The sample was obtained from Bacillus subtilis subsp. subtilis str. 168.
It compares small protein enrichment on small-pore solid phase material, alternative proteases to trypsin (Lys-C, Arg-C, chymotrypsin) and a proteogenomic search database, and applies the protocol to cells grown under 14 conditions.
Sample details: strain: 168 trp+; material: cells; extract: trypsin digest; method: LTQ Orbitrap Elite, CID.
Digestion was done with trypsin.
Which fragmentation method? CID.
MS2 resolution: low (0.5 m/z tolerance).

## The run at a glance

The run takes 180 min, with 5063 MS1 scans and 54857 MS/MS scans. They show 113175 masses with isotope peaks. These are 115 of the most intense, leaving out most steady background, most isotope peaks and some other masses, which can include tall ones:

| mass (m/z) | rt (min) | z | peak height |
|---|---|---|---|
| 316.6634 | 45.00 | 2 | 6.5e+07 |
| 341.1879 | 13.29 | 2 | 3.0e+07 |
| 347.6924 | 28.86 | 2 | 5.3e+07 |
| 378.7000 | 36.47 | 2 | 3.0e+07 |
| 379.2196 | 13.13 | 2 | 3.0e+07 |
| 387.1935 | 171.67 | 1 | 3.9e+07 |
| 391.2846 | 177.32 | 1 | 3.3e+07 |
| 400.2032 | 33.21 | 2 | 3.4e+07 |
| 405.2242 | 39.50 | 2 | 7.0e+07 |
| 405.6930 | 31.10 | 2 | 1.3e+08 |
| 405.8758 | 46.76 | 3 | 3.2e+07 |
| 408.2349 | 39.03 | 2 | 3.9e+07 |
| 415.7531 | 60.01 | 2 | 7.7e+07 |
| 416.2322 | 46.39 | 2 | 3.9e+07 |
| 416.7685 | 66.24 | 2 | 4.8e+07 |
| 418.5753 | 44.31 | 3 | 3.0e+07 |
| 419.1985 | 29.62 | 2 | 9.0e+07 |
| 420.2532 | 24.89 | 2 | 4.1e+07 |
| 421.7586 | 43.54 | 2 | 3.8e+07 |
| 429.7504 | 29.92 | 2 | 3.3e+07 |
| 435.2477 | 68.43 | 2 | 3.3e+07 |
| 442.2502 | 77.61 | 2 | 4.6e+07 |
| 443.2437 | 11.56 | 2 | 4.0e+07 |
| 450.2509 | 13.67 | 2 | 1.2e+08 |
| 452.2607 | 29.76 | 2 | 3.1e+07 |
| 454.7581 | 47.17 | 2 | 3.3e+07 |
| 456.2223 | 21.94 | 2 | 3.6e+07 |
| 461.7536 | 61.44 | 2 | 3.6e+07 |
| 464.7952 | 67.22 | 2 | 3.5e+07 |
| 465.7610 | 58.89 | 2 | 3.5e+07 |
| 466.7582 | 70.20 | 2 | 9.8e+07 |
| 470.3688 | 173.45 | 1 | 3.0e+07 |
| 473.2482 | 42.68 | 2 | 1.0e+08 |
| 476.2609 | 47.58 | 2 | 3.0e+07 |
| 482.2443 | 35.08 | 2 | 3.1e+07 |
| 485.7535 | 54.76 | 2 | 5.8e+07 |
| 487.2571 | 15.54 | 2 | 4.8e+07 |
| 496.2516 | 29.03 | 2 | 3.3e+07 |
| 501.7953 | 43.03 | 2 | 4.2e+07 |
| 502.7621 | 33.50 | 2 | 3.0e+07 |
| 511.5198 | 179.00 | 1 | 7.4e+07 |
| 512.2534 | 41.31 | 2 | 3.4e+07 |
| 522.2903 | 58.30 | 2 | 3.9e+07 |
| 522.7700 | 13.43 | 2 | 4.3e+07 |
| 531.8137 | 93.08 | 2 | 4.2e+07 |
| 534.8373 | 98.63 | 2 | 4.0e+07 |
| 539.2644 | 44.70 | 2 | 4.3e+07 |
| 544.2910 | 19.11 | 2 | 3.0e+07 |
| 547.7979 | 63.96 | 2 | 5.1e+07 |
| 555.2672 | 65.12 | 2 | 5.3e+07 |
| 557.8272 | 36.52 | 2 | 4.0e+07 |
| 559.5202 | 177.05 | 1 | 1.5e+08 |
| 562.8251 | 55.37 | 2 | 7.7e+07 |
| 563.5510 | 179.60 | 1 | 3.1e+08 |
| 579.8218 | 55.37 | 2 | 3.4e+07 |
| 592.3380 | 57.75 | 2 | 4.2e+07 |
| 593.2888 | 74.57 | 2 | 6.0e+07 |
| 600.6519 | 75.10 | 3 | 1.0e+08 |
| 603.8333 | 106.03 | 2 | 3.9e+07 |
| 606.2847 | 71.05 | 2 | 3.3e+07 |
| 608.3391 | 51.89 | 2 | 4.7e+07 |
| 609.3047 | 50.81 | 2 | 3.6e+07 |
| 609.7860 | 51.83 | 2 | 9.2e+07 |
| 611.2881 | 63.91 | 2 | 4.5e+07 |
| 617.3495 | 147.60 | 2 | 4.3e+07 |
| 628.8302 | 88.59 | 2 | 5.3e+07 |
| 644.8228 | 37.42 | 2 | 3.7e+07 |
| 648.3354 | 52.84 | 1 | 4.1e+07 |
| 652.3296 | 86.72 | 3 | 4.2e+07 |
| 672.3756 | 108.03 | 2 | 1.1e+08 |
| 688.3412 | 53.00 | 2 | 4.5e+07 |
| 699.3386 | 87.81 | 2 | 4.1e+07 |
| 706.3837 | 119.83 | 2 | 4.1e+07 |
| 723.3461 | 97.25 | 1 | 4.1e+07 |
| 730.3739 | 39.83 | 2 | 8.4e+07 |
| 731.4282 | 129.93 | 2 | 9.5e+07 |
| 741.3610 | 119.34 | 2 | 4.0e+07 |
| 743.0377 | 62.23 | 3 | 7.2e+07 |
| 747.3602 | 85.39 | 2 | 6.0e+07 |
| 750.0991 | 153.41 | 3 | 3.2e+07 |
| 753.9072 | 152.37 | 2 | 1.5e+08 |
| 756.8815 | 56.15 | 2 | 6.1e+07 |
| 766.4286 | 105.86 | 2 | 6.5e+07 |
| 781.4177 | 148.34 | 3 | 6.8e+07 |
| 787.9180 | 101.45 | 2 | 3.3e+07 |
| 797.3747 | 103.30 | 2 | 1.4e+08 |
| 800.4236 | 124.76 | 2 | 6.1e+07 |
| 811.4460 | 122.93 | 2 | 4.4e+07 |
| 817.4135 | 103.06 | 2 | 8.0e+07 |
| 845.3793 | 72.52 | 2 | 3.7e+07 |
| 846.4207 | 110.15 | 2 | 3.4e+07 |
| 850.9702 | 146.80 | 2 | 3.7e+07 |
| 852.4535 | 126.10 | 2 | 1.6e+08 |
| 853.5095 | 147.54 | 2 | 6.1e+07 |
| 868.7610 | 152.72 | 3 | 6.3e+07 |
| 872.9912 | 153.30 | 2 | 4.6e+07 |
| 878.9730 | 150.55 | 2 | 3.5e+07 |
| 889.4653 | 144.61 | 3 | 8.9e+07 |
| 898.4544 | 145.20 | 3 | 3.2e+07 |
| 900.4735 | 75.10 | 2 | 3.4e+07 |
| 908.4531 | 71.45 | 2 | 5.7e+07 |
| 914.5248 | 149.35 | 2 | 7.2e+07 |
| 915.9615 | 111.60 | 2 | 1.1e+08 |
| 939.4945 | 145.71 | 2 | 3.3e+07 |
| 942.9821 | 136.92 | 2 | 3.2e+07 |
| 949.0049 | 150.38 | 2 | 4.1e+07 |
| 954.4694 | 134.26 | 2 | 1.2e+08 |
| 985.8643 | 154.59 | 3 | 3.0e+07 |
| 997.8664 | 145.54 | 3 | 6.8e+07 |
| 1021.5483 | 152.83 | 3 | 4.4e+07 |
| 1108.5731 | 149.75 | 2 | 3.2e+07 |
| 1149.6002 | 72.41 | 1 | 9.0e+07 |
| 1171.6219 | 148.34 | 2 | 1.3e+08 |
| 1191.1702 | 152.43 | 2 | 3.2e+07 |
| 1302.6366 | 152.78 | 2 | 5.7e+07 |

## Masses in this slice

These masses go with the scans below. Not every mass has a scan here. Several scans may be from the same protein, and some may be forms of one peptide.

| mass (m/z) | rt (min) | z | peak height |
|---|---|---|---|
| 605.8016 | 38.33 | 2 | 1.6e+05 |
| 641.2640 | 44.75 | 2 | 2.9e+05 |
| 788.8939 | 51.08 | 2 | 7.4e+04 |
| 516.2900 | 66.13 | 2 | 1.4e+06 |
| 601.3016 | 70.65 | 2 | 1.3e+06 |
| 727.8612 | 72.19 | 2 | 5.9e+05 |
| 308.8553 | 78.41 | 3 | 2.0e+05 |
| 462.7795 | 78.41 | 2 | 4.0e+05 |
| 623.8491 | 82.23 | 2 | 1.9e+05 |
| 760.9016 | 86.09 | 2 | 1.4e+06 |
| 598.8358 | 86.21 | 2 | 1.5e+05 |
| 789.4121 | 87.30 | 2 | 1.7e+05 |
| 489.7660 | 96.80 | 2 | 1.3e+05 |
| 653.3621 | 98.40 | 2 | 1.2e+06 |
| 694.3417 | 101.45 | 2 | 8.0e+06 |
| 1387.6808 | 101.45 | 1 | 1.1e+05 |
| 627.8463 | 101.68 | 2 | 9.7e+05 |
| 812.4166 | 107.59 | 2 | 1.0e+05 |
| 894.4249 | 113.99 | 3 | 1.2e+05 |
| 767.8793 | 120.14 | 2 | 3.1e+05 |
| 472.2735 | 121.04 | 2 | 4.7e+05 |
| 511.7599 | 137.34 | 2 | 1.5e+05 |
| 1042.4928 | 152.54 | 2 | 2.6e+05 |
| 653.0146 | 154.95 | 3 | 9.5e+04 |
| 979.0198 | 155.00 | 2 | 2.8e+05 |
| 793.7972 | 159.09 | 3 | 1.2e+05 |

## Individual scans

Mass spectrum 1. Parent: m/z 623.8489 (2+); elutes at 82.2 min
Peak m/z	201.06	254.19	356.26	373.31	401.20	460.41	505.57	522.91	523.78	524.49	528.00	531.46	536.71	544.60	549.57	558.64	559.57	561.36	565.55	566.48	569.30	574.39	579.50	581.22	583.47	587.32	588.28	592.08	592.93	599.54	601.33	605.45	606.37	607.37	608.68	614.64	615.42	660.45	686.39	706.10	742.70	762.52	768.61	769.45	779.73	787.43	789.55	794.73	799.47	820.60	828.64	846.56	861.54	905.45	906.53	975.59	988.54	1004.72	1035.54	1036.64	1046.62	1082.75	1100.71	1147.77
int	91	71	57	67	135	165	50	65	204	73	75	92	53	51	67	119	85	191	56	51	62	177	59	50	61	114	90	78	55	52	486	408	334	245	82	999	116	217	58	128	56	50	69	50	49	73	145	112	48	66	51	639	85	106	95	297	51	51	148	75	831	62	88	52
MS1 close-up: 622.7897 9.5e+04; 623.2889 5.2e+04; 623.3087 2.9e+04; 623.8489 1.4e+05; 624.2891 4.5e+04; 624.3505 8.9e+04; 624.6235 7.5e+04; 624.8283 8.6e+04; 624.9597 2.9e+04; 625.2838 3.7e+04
Assignments: 460.41 = y4, 561.36 = y5, 660.45 = y6, 789.55 = y7, 846.56 = y8, 975.59 = y9, 1046.62 = y10, 523.78 = y10++, 1147.77 = y11, 574.39 = y11++, 201.06 = b2, 401.20 = b4, 587.32 = b6, 686.39 = b7, 787.43 = b8, 1100.71 = b11, 356.26 = y3-NH3, 828.64 = y8-H2O, 254.19 = b3-H2O, 569.30 = b6-H2O, 1082.75 = b11-H2O, 614.64 = prec-H2O++
Candidate: VTAEGEVTSLLK (confidence 99%)

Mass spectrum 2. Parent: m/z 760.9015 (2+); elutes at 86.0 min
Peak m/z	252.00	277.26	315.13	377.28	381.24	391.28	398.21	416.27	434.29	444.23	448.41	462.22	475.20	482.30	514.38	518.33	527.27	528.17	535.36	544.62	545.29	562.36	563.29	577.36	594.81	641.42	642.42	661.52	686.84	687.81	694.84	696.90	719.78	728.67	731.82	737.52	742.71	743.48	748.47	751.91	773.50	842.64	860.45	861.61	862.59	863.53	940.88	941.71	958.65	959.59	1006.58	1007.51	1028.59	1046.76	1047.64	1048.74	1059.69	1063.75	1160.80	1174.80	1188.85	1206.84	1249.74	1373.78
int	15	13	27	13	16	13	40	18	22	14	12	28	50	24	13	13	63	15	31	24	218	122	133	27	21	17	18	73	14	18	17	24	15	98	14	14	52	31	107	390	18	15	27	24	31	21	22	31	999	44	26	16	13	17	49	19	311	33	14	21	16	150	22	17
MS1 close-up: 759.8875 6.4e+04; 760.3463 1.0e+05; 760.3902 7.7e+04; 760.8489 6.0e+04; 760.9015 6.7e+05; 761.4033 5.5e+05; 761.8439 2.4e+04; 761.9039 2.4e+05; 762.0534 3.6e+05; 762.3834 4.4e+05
Assignments: 475.20 = y5, 562.36 = y6, 661.52 = y7, 748.47 = y8, 958.65 = y10, 1059.69 = y11, 1206.84 = y12, 696.90 = y14++, 315.13 = b4, 462.22 = b5, 563.29 = b6, 860.45 = b9, 1174.80 = b13, 434.29 = a5, 535.36 = a6, 545.29 = b6-H2O or y6-NH3, 751.91 = prec-H2O++
Candidate: AGGEFTPLSVSGASLK (confidence 99%)

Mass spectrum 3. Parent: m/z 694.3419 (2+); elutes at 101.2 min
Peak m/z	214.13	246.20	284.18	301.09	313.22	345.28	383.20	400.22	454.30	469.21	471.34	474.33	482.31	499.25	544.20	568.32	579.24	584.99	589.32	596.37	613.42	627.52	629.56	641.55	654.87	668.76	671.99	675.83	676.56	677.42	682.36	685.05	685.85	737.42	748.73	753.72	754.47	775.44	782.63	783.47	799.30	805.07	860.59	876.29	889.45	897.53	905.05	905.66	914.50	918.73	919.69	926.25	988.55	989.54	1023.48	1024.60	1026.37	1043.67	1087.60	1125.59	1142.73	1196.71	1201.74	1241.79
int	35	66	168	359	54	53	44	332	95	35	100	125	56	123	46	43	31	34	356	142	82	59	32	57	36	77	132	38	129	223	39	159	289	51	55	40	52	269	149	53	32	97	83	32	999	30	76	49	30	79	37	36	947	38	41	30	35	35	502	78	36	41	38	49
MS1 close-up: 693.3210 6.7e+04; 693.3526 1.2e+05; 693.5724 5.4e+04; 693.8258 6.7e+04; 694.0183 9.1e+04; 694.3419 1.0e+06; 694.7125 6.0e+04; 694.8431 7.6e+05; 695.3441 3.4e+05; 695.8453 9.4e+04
Assignments: 246.20 = y2, 345.28 = y3, 474.33 = y4, 589.32 = y5, 775.44 = y6, 889.45 = y7, 988.55 = y8, 1087.60 = y9, 1201.74 = y10, 301.09 = b2, 400.22 = b3, 499.25 = b4, 613.42 = b5, 799.30 = b6, 914.50 = b7, 284.18 = b2-NH3, 383.20 = b3-NH3, 482.31 = b4-NH3, 596.37 = b5-NH3, 1026.37 = b8-NH3, 1125.59 = b9-NH3, 471.34 = a4, 989.54 = y8 M+1
Candidate: WNVVNWDEVAR (confidence 99%)

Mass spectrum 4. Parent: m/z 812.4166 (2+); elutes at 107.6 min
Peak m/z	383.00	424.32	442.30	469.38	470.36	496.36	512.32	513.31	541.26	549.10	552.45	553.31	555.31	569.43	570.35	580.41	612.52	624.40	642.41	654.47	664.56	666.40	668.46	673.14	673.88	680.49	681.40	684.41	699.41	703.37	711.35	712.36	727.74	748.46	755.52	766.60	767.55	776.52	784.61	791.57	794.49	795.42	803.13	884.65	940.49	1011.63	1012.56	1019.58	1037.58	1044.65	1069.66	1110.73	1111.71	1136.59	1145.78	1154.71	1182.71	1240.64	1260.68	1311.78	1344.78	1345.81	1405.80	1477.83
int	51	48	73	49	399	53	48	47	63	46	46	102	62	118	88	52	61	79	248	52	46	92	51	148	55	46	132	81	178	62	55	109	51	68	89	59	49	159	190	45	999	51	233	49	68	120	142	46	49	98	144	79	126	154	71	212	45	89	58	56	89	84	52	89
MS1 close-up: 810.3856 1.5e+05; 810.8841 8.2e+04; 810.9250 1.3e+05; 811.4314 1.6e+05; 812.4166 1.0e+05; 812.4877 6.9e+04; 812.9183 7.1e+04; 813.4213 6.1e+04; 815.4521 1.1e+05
Assignments: 470.36 = y4, 569.43 = y5, 668.46 = y6, 755.52 = y7, 884.65 = y8, 1044.65 = y9, 1145.78 = y10, 1260.68 = y11, 580.41 = b5, 1477.83 = b13, 1405.80 = y12-H2O, 1037.58 = b9-H2O, 1136.59 = b10-H2O, 712.36 = a6 or y12++
Candidate: SLYDTC[+57.0215]ESVVPLIK (confidence 99%)

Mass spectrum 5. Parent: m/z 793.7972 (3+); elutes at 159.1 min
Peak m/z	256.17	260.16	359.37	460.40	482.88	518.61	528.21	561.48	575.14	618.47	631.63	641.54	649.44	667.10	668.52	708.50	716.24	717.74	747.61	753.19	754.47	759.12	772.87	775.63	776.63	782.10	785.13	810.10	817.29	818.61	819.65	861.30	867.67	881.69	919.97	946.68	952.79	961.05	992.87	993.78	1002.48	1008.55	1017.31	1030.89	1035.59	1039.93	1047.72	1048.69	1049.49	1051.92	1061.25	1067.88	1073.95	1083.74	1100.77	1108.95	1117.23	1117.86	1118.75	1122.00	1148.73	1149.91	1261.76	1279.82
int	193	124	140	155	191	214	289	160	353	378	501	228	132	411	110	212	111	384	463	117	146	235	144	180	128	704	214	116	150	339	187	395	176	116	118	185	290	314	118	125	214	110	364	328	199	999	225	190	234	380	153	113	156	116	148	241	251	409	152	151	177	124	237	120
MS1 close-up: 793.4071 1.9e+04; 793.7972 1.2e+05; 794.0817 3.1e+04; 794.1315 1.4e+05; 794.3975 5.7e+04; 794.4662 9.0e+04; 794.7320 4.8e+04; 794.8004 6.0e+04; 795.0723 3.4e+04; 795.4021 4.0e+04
Assignments: 260.16 = y2, 359.37 = y3, 460.40 = y4, 561.48 = y5, 618.47 = y6, 747.61 = y7, 818.61 = y8, 946.68 = y9, 1047.72 = y10, 528.21 = b4, 641.54 = b5, 1035.59 = b9, 1148.73 = b10, 575.14 = b10++, 1261.76 = b11, 631.63 = b11++, 667.10 = b12++, 717.74 = b13++, 817.29 = b15++, 881.69 = b16++, 1117.23 = b21++, 1051.92 = b20-H2O++, 708.50 = y14++ or b13-H2O++, 819.65 = y8 M+1, 1149.91 = b10 M+1
Candidate: [+57.0215]-LIDEIPIIALLATQAEGTTVIK (confidence 50%); or LIDE[+57.0215]IPIIALLATQAEGTTVIK (confidence 5%)
Positional isomers that this scan does not fully resolve.

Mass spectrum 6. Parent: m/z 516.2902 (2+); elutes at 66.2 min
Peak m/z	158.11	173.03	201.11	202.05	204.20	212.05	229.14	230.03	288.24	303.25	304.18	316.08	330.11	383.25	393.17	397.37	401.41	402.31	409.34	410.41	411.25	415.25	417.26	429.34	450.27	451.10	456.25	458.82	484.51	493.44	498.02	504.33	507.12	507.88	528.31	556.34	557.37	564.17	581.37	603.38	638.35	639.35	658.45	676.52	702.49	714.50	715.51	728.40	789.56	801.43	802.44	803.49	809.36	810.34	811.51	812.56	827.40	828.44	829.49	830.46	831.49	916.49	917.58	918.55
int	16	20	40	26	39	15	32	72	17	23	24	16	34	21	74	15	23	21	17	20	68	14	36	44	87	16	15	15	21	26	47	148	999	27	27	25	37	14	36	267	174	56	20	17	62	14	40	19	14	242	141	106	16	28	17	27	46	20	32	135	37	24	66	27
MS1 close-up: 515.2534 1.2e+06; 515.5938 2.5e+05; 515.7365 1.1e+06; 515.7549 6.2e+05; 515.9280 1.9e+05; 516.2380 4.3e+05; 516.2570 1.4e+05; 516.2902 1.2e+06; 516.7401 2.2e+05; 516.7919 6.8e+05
Assignments: 288.24 = y2, 417.26 = y3, 504.33 = y4, 603.38 = y5, 702.49 = y6, 803.49 = y7, 229.14 = b2, 330.11 = b3, 429.34 = b4, 528.31 = b5, 411.25 = b4-H2O, 201.11 = a2, 829.49 = a8, 507.12 = prec-H2O++
Candidate: IDTVVSELR (confidence 99%)

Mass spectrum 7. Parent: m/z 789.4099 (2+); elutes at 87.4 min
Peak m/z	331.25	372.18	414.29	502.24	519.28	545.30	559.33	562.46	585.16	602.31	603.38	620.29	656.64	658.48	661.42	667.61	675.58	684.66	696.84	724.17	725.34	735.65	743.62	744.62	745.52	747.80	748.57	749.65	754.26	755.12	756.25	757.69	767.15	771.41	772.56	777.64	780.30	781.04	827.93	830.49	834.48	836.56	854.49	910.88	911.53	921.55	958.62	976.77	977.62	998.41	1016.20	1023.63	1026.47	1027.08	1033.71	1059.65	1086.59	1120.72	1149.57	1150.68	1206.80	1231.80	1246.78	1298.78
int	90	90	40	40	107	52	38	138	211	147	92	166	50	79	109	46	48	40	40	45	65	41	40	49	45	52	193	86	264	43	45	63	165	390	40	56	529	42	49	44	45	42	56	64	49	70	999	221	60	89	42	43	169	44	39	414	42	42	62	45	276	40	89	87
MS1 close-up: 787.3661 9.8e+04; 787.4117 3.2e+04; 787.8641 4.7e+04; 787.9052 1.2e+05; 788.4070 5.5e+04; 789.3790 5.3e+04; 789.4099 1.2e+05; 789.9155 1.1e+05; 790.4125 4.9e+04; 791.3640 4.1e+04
Against scan 2, the neutral mass is about 57.02 Da heavier. The peaks in common include that scan's y6, y7, y8, y10, y11 and y12. Shifted by that mass: scan 2's b4 to 372.18, b5 to 519.28, b6 to 620.29.
Assignments: 562.46 = y6, 661.42 = y7, 748.57 = y8, 958.62 = y10, 1059.65 = y11, 1206.80 = y12, 372.18 = b4, 519.28 = b5, 620.29 = b6, 830.49 = b8, 545.30 = y6-NH3, 602.31 = b6-H2O, 780.30 = prec-H2O++, 749.65 = y8 M+1
Candidate: [+57.0215]-AGGEFTPLSVSGASLK (confidence 55%); or AGGE[+57.0215]FTPLSVSGASLK (confidence 15%)
Positional isomers that this scan does not fully resolve.

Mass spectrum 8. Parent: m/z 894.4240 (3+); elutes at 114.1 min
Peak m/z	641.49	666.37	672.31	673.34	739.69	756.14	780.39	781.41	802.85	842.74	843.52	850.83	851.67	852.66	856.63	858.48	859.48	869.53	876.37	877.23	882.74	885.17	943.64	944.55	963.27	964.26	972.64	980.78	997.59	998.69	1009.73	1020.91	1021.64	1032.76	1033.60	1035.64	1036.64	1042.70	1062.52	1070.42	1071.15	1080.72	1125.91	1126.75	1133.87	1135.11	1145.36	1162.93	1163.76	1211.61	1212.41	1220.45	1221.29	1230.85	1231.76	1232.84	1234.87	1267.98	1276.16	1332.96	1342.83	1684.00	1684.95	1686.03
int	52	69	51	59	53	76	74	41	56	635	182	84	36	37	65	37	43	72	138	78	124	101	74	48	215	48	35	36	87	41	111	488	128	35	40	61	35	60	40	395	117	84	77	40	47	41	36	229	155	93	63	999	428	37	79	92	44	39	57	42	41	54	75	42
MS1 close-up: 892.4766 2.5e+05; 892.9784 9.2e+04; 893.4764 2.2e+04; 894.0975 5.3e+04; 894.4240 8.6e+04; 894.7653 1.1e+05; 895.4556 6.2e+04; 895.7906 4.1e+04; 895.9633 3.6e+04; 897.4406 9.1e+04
Assignments: 1684.95 = y13, 842.74 = y13++, 963.27 = y15++, 1020.91 = y16++, 1070.42 = y17++, 1162.93 = y19++, 1220.45 = y20++, 641.49 = b6, 997.59 = b9, 1211.61 = y20-H2O++, 998.69 = b9 M+1, 1686.03 = y13 M+1
Candidate: IQDGQVDLQPEDYHVYWN[+0.9840]YAVK (confidence 80%); or IQDGQVDLQ[+0.9840]PEDYHVYWNYAVK (confidence 10%)
Positional isomers that this scan does not fully resolve.

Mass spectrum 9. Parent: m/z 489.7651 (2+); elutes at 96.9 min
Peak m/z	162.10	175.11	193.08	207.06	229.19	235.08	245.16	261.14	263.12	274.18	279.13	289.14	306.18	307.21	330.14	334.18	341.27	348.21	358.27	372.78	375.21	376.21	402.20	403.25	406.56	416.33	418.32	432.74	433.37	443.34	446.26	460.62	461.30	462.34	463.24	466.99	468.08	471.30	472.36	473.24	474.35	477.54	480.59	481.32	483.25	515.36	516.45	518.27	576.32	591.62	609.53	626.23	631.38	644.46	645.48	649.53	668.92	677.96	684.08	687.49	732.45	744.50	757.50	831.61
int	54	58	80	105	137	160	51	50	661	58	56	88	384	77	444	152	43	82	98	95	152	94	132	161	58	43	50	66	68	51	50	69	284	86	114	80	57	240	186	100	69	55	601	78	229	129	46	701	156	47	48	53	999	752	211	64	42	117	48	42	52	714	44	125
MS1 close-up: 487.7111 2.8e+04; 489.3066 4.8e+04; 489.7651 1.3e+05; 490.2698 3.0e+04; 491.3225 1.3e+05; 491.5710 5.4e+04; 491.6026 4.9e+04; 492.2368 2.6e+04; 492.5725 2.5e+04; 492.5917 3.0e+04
Assignments: 175.11 = y1, 274.18 = y2, 403.25 = y3, 518.27 = y4, 631.38 = y5, 744.50 = y6, 372.78 = y6++, 831.61 = y7, 416.33 = y7++, 235.08 = b2, 348.21 = b3, 461.30 = b4, 576.32 = b5, 330.14 = b3-H2O, 443.34 = b4-H2O, 207.06 = a2, 480.59 = prec-H2O++, 462.34 = b4 M+1
Candidate: FSILDEVR (confidence 99%)

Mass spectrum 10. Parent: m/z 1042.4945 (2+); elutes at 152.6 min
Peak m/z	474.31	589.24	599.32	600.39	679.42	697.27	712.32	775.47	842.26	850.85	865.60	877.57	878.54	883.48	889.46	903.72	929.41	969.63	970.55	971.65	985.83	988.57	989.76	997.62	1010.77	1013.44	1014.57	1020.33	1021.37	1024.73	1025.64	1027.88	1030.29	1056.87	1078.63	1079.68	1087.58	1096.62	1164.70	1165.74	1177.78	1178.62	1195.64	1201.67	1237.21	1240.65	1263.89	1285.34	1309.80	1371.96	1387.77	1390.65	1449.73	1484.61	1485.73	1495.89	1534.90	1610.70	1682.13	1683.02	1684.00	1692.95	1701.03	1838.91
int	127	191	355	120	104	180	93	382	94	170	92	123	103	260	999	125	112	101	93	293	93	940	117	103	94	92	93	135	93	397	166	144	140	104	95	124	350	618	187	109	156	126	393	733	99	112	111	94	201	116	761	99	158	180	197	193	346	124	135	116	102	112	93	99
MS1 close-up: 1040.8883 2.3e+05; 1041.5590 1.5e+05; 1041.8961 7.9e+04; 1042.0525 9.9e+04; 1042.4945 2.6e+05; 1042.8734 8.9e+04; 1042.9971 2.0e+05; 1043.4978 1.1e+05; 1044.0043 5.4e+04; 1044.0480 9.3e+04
Compared with scan 3, this peptide measures about 696.31 Da heavier. Recurring here: that scan's y4, y5, y6, y7, y8, y9 and y10. Shifted by that mass: that scan's b2 to 997.62 (b8 here), b3 to 1096.62 (b9 here), b4 to 1195.64 (b10 here), b5 to 1309.80 (b11 here), b6 to 1495.89 (b12 here).
Assignments: 474.31 = y4, 589.24 = y5, 775.47 = y6, 889.46 = y7, 988.57 = y8, 1087.58 = y9, 1201.67 = y10, 1387.77 = y11, 1534.90 = y12, 1692.95 = y14, 903.72 = y15++, 697.27 = b6, 883.48 = b7, 997.62 = b8, 1096.62 = b9, 1195.64 = b10, 1309.80 = b11, 1495.89 = b12, 1610.70 = b13, 1838.91 = b15, 679.42 = b6-H2O, 1078.63 = b9-H2O, 989.76 = y8 M+1
Candidate: DYISAFWNVVNWDEVAR (confidence 99%)

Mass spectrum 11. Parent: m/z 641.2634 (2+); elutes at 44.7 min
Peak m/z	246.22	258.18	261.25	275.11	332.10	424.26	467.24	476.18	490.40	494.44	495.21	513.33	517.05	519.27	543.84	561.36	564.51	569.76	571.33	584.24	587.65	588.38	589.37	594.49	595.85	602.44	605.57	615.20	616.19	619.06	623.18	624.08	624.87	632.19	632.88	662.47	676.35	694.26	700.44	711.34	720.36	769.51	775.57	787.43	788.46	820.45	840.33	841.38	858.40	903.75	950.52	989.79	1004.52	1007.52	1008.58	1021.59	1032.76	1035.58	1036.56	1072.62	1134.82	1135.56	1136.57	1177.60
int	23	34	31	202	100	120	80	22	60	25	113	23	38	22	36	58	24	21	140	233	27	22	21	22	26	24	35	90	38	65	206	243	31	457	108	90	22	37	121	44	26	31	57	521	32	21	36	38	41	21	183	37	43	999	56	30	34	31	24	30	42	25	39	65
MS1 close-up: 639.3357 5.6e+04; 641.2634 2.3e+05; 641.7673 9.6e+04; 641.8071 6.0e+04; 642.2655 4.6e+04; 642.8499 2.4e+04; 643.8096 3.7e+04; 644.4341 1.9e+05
Assignments: 261.25 = y2, 424.26 = y3, 571.33 = y4, 700.44 = y5, 787.43 = y6, 950.52 = y7, 1007.52 = y8, 584.24 = y9++, 275.11 = b2, 332.10 = b3, 495.21 = b4, 711.34 = b6, 858.40 = b7, 1135.56 = b9, 258.18 = b2-NH3, 694.26 = b6-NH3, 840.33 = b7-H2O, 841.38 = b7-NH3, 467.24 = a4, 632.19 = prec-H2O++, 788.46 = y6 M+1, 1008.58 = y8 M+1
Candidate: NC[+57.0215]GYSEFYNK (confidence 99%)

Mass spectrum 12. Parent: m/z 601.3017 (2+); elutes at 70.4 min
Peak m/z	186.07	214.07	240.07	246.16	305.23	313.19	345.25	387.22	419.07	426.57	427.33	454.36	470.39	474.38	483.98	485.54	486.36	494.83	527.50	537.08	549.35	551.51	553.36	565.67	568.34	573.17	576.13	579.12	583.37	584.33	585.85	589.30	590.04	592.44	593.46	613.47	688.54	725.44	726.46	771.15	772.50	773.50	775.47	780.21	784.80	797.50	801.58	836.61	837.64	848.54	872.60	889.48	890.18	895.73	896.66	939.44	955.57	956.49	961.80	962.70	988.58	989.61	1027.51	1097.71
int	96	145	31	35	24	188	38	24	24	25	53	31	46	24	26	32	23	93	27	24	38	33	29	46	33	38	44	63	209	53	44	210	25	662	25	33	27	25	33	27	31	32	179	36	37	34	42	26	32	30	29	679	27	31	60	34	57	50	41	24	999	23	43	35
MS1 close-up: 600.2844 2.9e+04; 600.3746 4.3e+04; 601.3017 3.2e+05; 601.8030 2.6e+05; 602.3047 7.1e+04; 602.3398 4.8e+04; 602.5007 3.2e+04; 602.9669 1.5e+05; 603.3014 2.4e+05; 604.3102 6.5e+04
Compared with scan 3, the neutral mass is about 186.08 Da lighter. The peaks in common include scan 3's y2, y3, y4, y5, y6, y7 and y8. Shifted by that mass: that scan's b3 to 214.07 (b2 here), b4 to 313.19 (b3 here), b5 to 427.33 (b4 here), b6 to 613.47 (b5 here).
Assignments: 246.16 = y2, 345.25 = y3, 474.38 = y4, 589.30 = y5, 775.47 = y6, 889.48 = y7, 988.58 = y8, 494.83 = y8++, 214.07 = b2, 313.19 = b3, 427.33 = b4, 613.47 = b5, 956.49 = b8, 1027.51 = b9, 939.44 = b8-NH3, 186.07 = a2, 592.44 = prec-H2O++, 989.61 = y8 M+1
Candidate: NVVNWDEVAR (confidence 99%)

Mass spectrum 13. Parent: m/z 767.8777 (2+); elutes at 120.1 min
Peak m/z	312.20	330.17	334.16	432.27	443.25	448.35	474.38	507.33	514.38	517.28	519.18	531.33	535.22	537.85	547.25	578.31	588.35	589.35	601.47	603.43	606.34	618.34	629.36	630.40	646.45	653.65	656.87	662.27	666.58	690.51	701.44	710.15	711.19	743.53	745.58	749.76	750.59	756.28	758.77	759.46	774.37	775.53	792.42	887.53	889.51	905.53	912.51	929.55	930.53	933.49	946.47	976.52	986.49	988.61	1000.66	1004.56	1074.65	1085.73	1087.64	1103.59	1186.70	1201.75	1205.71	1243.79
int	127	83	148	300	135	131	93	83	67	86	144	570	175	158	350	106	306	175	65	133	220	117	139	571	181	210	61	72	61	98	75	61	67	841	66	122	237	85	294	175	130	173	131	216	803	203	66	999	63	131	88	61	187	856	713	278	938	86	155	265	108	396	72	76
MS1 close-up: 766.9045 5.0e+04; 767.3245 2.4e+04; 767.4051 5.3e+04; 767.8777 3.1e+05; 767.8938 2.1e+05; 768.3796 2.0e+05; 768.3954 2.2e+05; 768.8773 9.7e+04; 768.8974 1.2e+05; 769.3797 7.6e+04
Against scan 3, this peptide measures about 147.07 Da heavier. Recurring here: that scan's y4, y5, y6, y7, y8, y9 and y10. Shifted by that mass: scan 3's b2 to 448.35 (b3 here), b3 to 547.25 (b4 here), b4 to 646.45 (b5 here), b6 to 946.47 (b7 here).
Assignments: 474.38 = y4, 589.35 = y5, 775.53 = y6, 889.51 = y7, 988.61 = y8, 1087.64 = y9, 1201.75 = y10, 601.47 = y10++, 334.16 = b2, 448.35 = b3, 547.25 = b4, 646.45 = b5, 946.47 = b7, 629.36 = b5-NH3, 929.55 = b7-NH3, 618.34 = a5, 930.53 = b7-NH3 M+1
Candidate: FWNVVNWDEVAR (confidence 99%)

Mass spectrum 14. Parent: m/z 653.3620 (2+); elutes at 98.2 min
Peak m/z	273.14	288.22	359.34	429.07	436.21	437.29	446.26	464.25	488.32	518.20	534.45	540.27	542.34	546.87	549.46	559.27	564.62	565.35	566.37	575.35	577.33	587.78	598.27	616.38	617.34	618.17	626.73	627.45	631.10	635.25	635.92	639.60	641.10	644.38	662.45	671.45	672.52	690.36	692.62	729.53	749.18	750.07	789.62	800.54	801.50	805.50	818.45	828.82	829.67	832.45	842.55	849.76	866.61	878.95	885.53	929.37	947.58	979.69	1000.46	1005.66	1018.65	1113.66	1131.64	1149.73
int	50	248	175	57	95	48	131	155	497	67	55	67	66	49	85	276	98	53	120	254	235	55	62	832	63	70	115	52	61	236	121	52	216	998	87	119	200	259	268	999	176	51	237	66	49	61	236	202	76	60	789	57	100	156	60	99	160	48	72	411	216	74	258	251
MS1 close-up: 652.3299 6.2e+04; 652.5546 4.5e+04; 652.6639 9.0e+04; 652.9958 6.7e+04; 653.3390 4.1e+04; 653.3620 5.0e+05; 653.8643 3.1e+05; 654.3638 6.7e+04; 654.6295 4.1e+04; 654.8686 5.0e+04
Assignments: 288.22 = y2, 359.34 = y3, 488.32 = y4, 616.38 = y5, 729.53 = y6, 842.55 = y7, 1005.66 = y8, 546.87 = y9++, 1149.73 = y10, 575.35 = y10++, 464.25 = b5, 577.33 = b6, 690.36 = b7, 818.45 = b8, 947.58 = b9, 1018.65 = b10, 1131.64 = b11, 446.26 = b5-H2O, 559.27 = b6-H2O, 800.54 = b8-H2O, 1000.46 = b10-H2O, 1113.66 = b11-H2O, 273.14 = a4, 436.21 = a5, 662.45 = a7, 644.38 = prec-H2O++, 617.34 = y5 M+1
Candidate: GVGSYLLQEALR (confidence 99%)

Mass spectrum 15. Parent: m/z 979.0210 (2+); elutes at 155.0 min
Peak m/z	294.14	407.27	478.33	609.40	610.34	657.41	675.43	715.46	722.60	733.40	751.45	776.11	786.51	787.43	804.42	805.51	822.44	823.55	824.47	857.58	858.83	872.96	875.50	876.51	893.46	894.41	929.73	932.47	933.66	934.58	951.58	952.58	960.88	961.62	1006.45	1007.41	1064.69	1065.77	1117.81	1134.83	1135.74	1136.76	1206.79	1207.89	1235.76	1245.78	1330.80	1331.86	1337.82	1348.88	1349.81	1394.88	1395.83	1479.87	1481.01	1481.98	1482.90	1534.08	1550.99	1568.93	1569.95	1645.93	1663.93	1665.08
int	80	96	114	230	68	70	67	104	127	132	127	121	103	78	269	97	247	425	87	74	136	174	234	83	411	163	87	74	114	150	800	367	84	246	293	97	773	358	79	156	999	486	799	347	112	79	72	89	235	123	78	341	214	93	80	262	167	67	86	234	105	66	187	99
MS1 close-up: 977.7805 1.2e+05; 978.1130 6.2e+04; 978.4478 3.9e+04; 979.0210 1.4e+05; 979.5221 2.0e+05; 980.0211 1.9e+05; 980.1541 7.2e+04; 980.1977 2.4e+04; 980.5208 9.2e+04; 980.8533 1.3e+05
Assignments: 294.14 = y2, 407.27 = y3, 478.33 = y4, 609.40 = y5, 722.60 = y6, 823.55 = y7, 951.58 = y8, 1064.69 = y9, 1135.74 = y10, 1206.79 = y11, 1337.82 = y12, 1394.88 = y13, 1481.98 = y14, 1568.93 = y15, 858.83 = y16++, 751.45 = b8, 822.44 = b9, 893.46 = b10, 1006.45 = b11, 1235.76 = b13, 1348.88 = b14, 1479.87 = b15, 1550.99 = b16, 1663.93 = b17, 933.66 = y8-H2O, 934.58 = y8-NH3, 1117.81 = y10-H2O, 733.40 = b8-H2O, 804.42 = b9-H2O, 875.50 = b10-H2O, 1330.80 = b14-H2O, 1645.93 = b17-H2O, 610.34 = y5 M+1, 824.47 = y7 M+1, 876.51 = b10-H2O M+1, 894.41 = b10 M+1, 952.58 = y8 M+1, 1007.41 = b11 M+1, 1065.77 = y9 M+1, 1136.76 = y10 M+1, 1207.89 = y11 M+1, 1349.81 = b14 M+1, 1395.83 = y13 M+1, 1481.01 = b15 M+1, 1482.90 = y14 M+1, 1569.95 = y15 M+1, 1665.08 = b17 M+1
Candidate: GLAFSSGMAAIQTIMALFK (confidence 99%)

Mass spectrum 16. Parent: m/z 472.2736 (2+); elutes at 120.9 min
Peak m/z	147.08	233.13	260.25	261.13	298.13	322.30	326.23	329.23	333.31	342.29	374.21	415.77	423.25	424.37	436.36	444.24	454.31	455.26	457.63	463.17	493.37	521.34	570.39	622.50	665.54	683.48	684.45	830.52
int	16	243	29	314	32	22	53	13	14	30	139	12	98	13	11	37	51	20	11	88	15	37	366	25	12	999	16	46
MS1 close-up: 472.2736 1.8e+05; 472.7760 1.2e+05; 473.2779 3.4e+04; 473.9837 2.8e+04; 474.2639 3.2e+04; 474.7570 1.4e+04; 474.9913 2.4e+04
Assignments: 322.30 = y2, 423.25 = y3, 570.39 = y4, 683.48 = y5, 342.29 = y5++, 830.52 = y6, 261.13 = b2, 374.21 = b3, 521.34 = b4, 622.50 = b5, 233.13 = a2, 463.17 = prec-H2O++, 424.37 = y3 M+1, 684.45 = y5 M+1
Candidate: LFLFTFR (confidence 99%)

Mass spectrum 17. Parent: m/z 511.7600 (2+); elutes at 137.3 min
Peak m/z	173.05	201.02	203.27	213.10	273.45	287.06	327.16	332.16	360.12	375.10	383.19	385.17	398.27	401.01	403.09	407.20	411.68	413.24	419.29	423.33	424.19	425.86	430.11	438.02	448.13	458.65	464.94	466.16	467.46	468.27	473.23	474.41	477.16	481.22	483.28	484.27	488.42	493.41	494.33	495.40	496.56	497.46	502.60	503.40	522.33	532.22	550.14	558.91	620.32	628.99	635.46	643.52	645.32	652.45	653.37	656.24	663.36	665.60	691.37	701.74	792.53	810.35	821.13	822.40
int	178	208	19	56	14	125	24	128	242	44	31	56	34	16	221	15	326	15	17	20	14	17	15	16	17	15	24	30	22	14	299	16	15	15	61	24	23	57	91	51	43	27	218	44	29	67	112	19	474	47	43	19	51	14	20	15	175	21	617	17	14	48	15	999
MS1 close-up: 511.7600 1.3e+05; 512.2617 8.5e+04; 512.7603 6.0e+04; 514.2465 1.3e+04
Assignments: 213.10 = y2, 360.12 = y3, 473.23 = y4, 620.32 = y5, 691.37 = y6, 822.40 = y7, 411.68 = y7++, 201.02 = b2, 332.16 = b3, 403.09 = b4, 550.14 = b5, 663.36 = b6, 810.35 = b7, 385.17 = b4-H2O, 532.22 = b5-H2O, 645.32 = b6-H2O, 173.05 = a2, 522.33 = a5, 502.60 = prec-H2O++, 474.41 = y4 M+1
Candidate: SLMAFIFGH (confidence 99%)

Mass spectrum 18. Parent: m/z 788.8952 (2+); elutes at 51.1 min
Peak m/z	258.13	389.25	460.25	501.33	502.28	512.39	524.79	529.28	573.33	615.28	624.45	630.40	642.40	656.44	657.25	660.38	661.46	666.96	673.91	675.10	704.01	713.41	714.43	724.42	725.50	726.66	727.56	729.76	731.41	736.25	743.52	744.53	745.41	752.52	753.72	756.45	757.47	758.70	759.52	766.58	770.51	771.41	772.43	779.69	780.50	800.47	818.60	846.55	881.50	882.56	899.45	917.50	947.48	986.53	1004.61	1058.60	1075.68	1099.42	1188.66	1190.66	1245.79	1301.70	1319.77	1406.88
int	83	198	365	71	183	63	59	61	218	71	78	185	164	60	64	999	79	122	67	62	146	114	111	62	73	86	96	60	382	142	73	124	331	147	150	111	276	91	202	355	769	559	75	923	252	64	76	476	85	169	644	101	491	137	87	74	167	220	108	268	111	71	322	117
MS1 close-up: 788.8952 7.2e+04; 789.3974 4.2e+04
Assignments: 389.25 = y4, 460.25 = y5, 573.33 = y6, 660.38 = y7, 759.52 = y8, 846.55 = y9, 947.48 = y10, 1075.68 = y11, 1190.66 = y12, 1319.77 = y13, 1406.88 = y14, 704.01 = y14++, 258.13 = b2, 502.28 = b4, 630.40 = b5, 731.41 = b6, 818.60 = b7, 917.50 = b8, 1004.61 = b9, 1188.66 = b11, 1245.79 = b12, 642.40 = y7-H2O, 1058.60 = y11-NH3, 529.28 = y11-H2O++, 1301.70 = y13-H2O, 713.41 = b6-H2O, 800.47 = b7-H2O, 899.45 = b8-H2O, 986.53 = b9-H2O, 779.69 = prec-H2O++, 661.46 = y7 M+1
Candidate: [+57.0215]-LSEDQTSVSIAGGQK (confidence 80%)

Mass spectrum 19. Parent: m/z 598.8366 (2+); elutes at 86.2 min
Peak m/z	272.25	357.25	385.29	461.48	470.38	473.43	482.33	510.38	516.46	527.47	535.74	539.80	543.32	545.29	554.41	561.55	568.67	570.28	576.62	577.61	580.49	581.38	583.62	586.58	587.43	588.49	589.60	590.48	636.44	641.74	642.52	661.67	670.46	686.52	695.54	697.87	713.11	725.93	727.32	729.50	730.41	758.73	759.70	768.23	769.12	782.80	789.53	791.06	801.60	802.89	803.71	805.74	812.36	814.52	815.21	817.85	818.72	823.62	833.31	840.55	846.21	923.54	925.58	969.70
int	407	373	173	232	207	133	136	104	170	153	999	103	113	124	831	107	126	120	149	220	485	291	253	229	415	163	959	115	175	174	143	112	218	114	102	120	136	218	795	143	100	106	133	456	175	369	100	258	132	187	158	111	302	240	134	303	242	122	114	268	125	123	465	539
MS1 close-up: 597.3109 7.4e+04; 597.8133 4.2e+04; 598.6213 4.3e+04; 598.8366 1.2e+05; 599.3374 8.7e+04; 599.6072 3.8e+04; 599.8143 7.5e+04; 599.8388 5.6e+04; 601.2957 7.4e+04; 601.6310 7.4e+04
Assignments: 272.25 = y2, 385.29 = y3, 670.46 = y6, 727.32 = y7, 840.55 = y8, 969.70 = y9, 357.25 = b3, 470.38 = b4, 812.36 = b8, 925.58 = b9, 589.60 = prec-H2O++
Candidate: [+57.0215]-AVEIGGDIIPR (confidence 70%)

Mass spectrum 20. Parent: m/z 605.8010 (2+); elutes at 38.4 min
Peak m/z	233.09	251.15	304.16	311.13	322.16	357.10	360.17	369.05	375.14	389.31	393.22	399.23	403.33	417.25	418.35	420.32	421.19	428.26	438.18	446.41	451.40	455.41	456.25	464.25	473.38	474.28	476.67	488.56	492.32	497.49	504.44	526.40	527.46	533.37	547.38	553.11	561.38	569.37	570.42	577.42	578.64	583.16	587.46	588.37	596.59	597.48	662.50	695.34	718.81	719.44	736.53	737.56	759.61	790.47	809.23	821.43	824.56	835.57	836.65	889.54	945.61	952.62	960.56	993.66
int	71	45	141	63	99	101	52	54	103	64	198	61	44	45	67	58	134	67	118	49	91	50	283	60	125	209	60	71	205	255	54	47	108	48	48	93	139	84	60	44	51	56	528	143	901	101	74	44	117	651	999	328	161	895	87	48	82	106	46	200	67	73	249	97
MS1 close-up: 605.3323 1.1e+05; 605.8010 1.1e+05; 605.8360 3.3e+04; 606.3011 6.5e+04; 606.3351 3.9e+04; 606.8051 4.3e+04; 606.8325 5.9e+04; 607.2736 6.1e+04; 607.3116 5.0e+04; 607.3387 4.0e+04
Assignments: 418.35 = y4, 547.38 = y5, 662.50 = y6, 719.44 = y7, 790.47 = y8, 889.54 = y9, 960.56 = y10, 251.15 = b2, 322.16 = b3, 421.19 = b4, 492.32 = b5, 993.66 = b10, 233.09 = b2-H2O, 304.16 = b3-H2O, 403.33 = b4-H2O, 474.28 = b5-H2O, 393.22 = a4, 464.25 = a5, 596.59 = prec-H2O++
Candidate: YSAVAGDESIAK (confidence 99%)

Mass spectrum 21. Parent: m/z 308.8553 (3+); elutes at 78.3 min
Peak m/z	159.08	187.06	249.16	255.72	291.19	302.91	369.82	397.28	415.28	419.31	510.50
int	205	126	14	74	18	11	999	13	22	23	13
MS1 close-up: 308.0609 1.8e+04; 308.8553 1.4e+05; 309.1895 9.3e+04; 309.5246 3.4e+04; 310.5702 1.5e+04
Assignments: 369.82 = y6++, 419.31 = y7++, 187.06 = b2, 415.28 = b4, 159.08 = a2
Candidate: SVLDILHK (confidence 99%)

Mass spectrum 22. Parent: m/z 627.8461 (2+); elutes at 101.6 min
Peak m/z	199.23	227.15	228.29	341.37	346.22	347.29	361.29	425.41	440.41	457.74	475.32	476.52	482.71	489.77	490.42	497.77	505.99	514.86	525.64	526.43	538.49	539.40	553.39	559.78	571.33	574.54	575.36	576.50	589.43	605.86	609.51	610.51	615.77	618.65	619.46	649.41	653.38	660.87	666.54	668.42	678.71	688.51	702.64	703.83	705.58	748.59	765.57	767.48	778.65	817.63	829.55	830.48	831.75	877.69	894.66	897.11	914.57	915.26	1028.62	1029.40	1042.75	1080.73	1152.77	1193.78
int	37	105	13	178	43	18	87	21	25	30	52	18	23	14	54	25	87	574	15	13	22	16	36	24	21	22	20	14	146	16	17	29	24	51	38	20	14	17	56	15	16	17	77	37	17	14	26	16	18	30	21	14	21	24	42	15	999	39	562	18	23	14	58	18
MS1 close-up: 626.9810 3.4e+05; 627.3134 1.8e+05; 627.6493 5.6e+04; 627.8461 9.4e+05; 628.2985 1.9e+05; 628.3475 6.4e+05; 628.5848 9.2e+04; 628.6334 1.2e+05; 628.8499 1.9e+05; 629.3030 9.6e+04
Assignments: 361.29 = y2, 490.42 = y3, 589.43 = y4, 702.64 = y5, 817.63 = y6, 914.57 = y7, 1028.62 = y8, 514.86 = y8++, 227.15 = b2, 341.37 = b3, 553.39 = b5, 666.54 = b6, 765.57 = b7, 894.66 = b8, 505.99 = y8-H2O++, 649.41 = b6-NH3, 877.69 = b8-NH3, 199.23 = a2, 703.83 = y5 M+1
Candidate: LLNPDIVEWR (confidence 99%)

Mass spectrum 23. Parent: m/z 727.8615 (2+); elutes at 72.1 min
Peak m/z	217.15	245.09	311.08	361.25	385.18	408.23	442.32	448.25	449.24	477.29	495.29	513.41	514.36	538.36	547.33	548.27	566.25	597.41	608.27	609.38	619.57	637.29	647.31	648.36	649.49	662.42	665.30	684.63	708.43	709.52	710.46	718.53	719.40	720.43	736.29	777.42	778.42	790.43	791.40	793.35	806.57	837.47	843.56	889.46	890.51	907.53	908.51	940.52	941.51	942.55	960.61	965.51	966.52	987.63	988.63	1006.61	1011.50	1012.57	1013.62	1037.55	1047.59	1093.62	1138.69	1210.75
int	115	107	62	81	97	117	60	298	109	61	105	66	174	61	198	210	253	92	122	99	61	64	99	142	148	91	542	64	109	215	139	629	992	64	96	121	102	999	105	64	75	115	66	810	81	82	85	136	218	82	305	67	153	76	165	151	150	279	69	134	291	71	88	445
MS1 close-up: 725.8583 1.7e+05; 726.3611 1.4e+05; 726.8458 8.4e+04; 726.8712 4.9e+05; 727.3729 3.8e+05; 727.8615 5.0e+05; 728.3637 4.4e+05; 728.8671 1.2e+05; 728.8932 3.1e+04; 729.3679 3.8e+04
Against scan 20, this peptide measures about 244.12 Da heavier. Recurring here: that scan's y5, y6, y7, y8, y9 and y10. Shifted by that mass: that scan's b2 to 495.29 (b4 here), b3 to 566.25 (b5 here), b4 to 665.30 (b6 here), b5 to 736.29 (b7 here).
Assignments: 547.33 = y5, 662.42 = y6, 719.40 = y7, 790.43 = y8, 889.46 = y9, 960.61 = y10, 1047.59 = y11, 1210.75 = y12, 245.09 = b2, 408.23 = b3, 495.29 = b4, 566.25 = b5, 665.30 = b6, 736.29 = b7, 793.35 = b8, 908.51 = b9, 1037.55 = b10, 477.29 = b4-H2O, 548.27 = b5-H2O, 647.31 = b6-H2O, 217.15 = a2, 538.36 = a5, 637.29 = a6, 708.43 = a7, 720.43 = y7 M+1, 791.40 = y8 M+1, 890.51 = y9 M+1
Candidate: PFYSAVAGDESIAK (confidence 99%)

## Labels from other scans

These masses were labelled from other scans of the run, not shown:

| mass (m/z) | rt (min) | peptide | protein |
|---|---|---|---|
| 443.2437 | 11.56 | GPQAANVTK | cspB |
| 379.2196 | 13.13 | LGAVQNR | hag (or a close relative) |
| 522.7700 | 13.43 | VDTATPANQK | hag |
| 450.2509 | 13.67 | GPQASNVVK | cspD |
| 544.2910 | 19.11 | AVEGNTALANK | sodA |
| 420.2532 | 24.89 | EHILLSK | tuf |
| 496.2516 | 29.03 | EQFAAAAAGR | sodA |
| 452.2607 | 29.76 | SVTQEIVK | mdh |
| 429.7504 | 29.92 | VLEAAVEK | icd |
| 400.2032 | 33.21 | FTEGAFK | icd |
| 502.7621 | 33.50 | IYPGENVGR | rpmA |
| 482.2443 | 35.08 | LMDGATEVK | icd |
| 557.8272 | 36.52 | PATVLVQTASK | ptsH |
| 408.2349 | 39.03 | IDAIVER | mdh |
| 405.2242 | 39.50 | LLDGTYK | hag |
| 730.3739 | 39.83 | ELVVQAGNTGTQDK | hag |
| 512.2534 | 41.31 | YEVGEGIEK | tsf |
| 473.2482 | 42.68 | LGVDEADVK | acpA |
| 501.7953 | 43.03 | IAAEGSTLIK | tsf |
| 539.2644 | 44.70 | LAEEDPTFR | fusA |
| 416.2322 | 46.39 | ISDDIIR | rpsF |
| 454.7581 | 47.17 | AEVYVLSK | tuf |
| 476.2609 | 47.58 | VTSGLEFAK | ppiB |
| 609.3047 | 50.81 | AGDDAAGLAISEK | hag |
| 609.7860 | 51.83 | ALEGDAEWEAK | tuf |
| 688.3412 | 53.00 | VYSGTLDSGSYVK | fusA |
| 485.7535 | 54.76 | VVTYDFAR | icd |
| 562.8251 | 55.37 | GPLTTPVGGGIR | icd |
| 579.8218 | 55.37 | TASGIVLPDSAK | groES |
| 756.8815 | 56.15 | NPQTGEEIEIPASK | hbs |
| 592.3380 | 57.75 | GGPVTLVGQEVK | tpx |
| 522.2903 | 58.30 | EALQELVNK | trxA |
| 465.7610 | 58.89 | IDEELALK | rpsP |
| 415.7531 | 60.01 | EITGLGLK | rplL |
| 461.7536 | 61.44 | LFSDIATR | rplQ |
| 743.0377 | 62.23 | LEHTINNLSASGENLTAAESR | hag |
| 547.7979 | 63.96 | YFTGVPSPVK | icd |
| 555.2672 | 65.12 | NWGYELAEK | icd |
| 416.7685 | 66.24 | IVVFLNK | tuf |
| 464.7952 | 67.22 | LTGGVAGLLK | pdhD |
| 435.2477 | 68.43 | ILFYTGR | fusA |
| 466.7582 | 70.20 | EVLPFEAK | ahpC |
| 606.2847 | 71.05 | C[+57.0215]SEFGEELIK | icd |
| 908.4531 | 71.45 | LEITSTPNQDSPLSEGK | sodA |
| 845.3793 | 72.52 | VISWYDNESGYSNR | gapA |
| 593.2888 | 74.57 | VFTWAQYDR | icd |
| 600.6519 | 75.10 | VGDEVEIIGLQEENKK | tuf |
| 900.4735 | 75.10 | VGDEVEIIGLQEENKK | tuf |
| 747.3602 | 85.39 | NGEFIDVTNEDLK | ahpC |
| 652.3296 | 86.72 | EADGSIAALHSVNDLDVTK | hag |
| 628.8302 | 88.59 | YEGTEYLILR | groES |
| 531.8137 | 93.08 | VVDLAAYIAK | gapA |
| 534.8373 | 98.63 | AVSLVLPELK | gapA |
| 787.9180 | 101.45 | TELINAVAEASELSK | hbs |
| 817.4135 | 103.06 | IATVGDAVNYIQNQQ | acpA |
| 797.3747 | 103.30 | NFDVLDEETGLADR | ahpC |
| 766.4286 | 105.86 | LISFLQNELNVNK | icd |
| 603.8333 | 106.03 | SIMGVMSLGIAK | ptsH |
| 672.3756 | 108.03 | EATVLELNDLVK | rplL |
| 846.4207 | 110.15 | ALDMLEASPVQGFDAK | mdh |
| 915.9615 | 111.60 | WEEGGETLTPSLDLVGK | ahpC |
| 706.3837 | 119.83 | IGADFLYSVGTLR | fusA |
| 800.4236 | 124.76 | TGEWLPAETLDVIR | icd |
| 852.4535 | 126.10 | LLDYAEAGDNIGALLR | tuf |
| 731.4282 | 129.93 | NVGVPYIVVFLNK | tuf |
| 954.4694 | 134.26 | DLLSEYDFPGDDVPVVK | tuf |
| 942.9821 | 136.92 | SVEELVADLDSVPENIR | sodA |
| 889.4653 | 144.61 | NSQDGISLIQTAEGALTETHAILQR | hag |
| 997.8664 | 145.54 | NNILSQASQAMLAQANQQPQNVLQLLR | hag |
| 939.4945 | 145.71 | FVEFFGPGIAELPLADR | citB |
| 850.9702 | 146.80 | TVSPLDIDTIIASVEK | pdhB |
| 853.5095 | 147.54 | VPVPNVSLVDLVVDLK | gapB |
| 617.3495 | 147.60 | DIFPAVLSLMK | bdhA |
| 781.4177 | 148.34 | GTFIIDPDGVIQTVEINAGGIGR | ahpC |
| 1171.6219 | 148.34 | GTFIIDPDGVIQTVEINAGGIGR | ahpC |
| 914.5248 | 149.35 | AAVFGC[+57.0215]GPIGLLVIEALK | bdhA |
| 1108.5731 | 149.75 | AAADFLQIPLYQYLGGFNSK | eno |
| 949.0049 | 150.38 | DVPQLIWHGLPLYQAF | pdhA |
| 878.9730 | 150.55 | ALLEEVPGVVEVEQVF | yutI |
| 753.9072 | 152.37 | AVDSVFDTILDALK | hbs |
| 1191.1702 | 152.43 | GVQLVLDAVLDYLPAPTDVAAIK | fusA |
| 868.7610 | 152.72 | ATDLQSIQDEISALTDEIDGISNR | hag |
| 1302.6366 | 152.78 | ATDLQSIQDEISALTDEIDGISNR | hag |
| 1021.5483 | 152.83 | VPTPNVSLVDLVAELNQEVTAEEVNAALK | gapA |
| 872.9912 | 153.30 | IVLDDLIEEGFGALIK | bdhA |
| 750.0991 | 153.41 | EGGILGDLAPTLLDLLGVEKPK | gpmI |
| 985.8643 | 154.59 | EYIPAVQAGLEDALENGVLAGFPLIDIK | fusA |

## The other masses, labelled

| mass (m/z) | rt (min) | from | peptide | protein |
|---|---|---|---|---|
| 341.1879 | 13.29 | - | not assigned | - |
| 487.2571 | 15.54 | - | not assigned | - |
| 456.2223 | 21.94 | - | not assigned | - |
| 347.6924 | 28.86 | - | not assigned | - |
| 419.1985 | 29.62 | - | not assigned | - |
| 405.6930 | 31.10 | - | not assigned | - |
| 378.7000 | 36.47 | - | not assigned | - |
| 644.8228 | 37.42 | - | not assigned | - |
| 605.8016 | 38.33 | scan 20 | YSAVAGDESIAK | aroA |
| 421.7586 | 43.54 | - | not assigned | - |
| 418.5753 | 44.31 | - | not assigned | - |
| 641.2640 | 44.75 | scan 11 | NC[+57.0215]GYSEFYNK | ypzJ |
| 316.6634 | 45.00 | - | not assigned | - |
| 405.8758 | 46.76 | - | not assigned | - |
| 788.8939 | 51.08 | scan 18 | [+57.0215]-LSEDQTSVSIAGGQK (uncertain) | aroA, if the peptide is right |
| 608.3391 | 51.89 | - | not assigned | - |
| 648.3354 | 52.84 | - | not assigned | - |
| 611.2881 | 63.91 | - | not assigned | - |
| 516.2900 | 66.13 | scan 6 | IDTVVSELR | aroA |
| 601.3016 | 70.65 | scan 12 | NVVNWDEVAR | sodA |
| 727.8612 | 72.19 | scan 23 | PFYSAVAGDESIAK | aroA |
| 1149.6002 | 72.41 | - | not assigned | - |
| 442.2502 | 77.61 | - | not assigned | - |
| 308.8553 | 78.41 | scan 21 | SVLDILHK | aroD |
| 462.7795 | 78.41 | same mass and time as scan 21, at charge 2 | SVLDILHK | aroD |
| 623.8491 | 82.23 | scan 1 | VTAEGEVTSLLK | yobO |
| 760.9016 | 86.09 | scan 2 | AGGEFTPLSVSGASLK | aroA |
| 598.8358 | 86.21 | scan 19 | [+57.0215]-AVEIGGDIIPR (uncertain) | aroA, if the peptide is right |
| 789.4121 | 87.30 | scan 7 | [+57.0215]-AGGEFTPLSVSGASLK (uncertain) | aroA, if the peptide is right |
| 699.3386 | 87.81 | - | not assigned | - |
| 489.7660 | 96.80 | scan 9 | FSILDEVR | gdpP |
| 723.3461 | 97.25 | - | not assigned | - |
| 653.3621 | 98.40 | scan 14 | GVGSYLLQEALR | ywnH |
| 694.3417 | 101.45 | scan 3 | WNVVNWDEVAR | sodA |
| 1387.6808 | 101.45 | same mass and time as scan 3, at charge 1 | WNVVNWDEVAR | sodA |
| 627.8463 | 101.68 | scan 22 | LLNPDIVEWR | aroD |
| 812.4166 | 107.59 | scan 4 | SLYDTC[+57.0215]ESVVPLIK | gdpP |
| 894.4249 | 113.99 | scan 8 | IQDGQVDLQPEDYHVYWN[+0.9840]YAVK (site uncertain) | exoA |
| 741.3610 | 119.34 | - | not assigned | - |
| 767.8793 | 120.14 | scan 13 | FWNVVNWDEVAR | sodA |
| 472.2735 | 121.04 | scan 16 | LFLFTFR | aroD |
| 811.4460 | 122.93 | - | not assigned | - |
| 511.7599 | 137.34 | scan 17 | SLMAFIFGH | ywnH |
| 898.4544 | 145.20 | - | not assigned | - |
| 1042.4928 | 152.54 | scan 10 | DYISAFWNVVNWDEVAR | sodA |
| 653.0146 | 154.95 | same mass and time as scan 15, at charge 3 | GLAFSSGMAAIQTIMALFK | metI |
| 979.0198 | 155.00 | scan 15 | GLAFSSGMAAIQTIMALFK | metI |
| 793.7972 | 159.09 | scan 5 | [+57.0215]-LIDEIPIIALLATQAEGTTVIK (only a guess) | aroA, if the peptide is right |
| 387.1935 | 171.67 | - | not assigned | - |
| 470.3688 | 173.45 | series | likely an ethoxylated polymer, one of a series with steps of C2H4O | - |
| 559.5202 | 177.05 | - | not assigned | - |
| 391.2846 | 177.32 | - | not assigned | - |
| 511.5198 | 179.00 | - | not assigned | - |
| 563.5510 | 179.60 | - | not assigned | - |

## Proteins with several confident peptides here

- Scans 2, 6, 20 and 23: 4 peptides of 3-phosphoshikimate 1-carboxyvinyltransferase (aroA, P20691). These scans cover residues 105-118, 139-154 and 344-352 of its 428 residues. Scans 5, 7, 18 and 19 may belong here too.
- Scans 3, 10, 12 and 13: 4 peptides of Superoxide dismutase [Mn] (sodA, P54375). These scans cover residues 180-196 of its 202 residues.
- Scans 4 and 9: 2 peptides of Cyclic-di-AMP phosphodiesterase GdpP (gdpP, P37484). These scans cover residues 116-129 and 244-251 of its 659 residues.
- Scans 14 and 17: 2 peptides of Putative phosphinothricin acetyltransferase YwnH (ywnH, P71043). These scans cover residues 95-106 and 115-123 of its 163 residues.
- Scans 16, 21 and 22: 3 peptides of 3-dehydroquinate dehydratase (aroD, P35146). These scans cover residues 39-48, 76-82 and 244-251 of its 255 residues.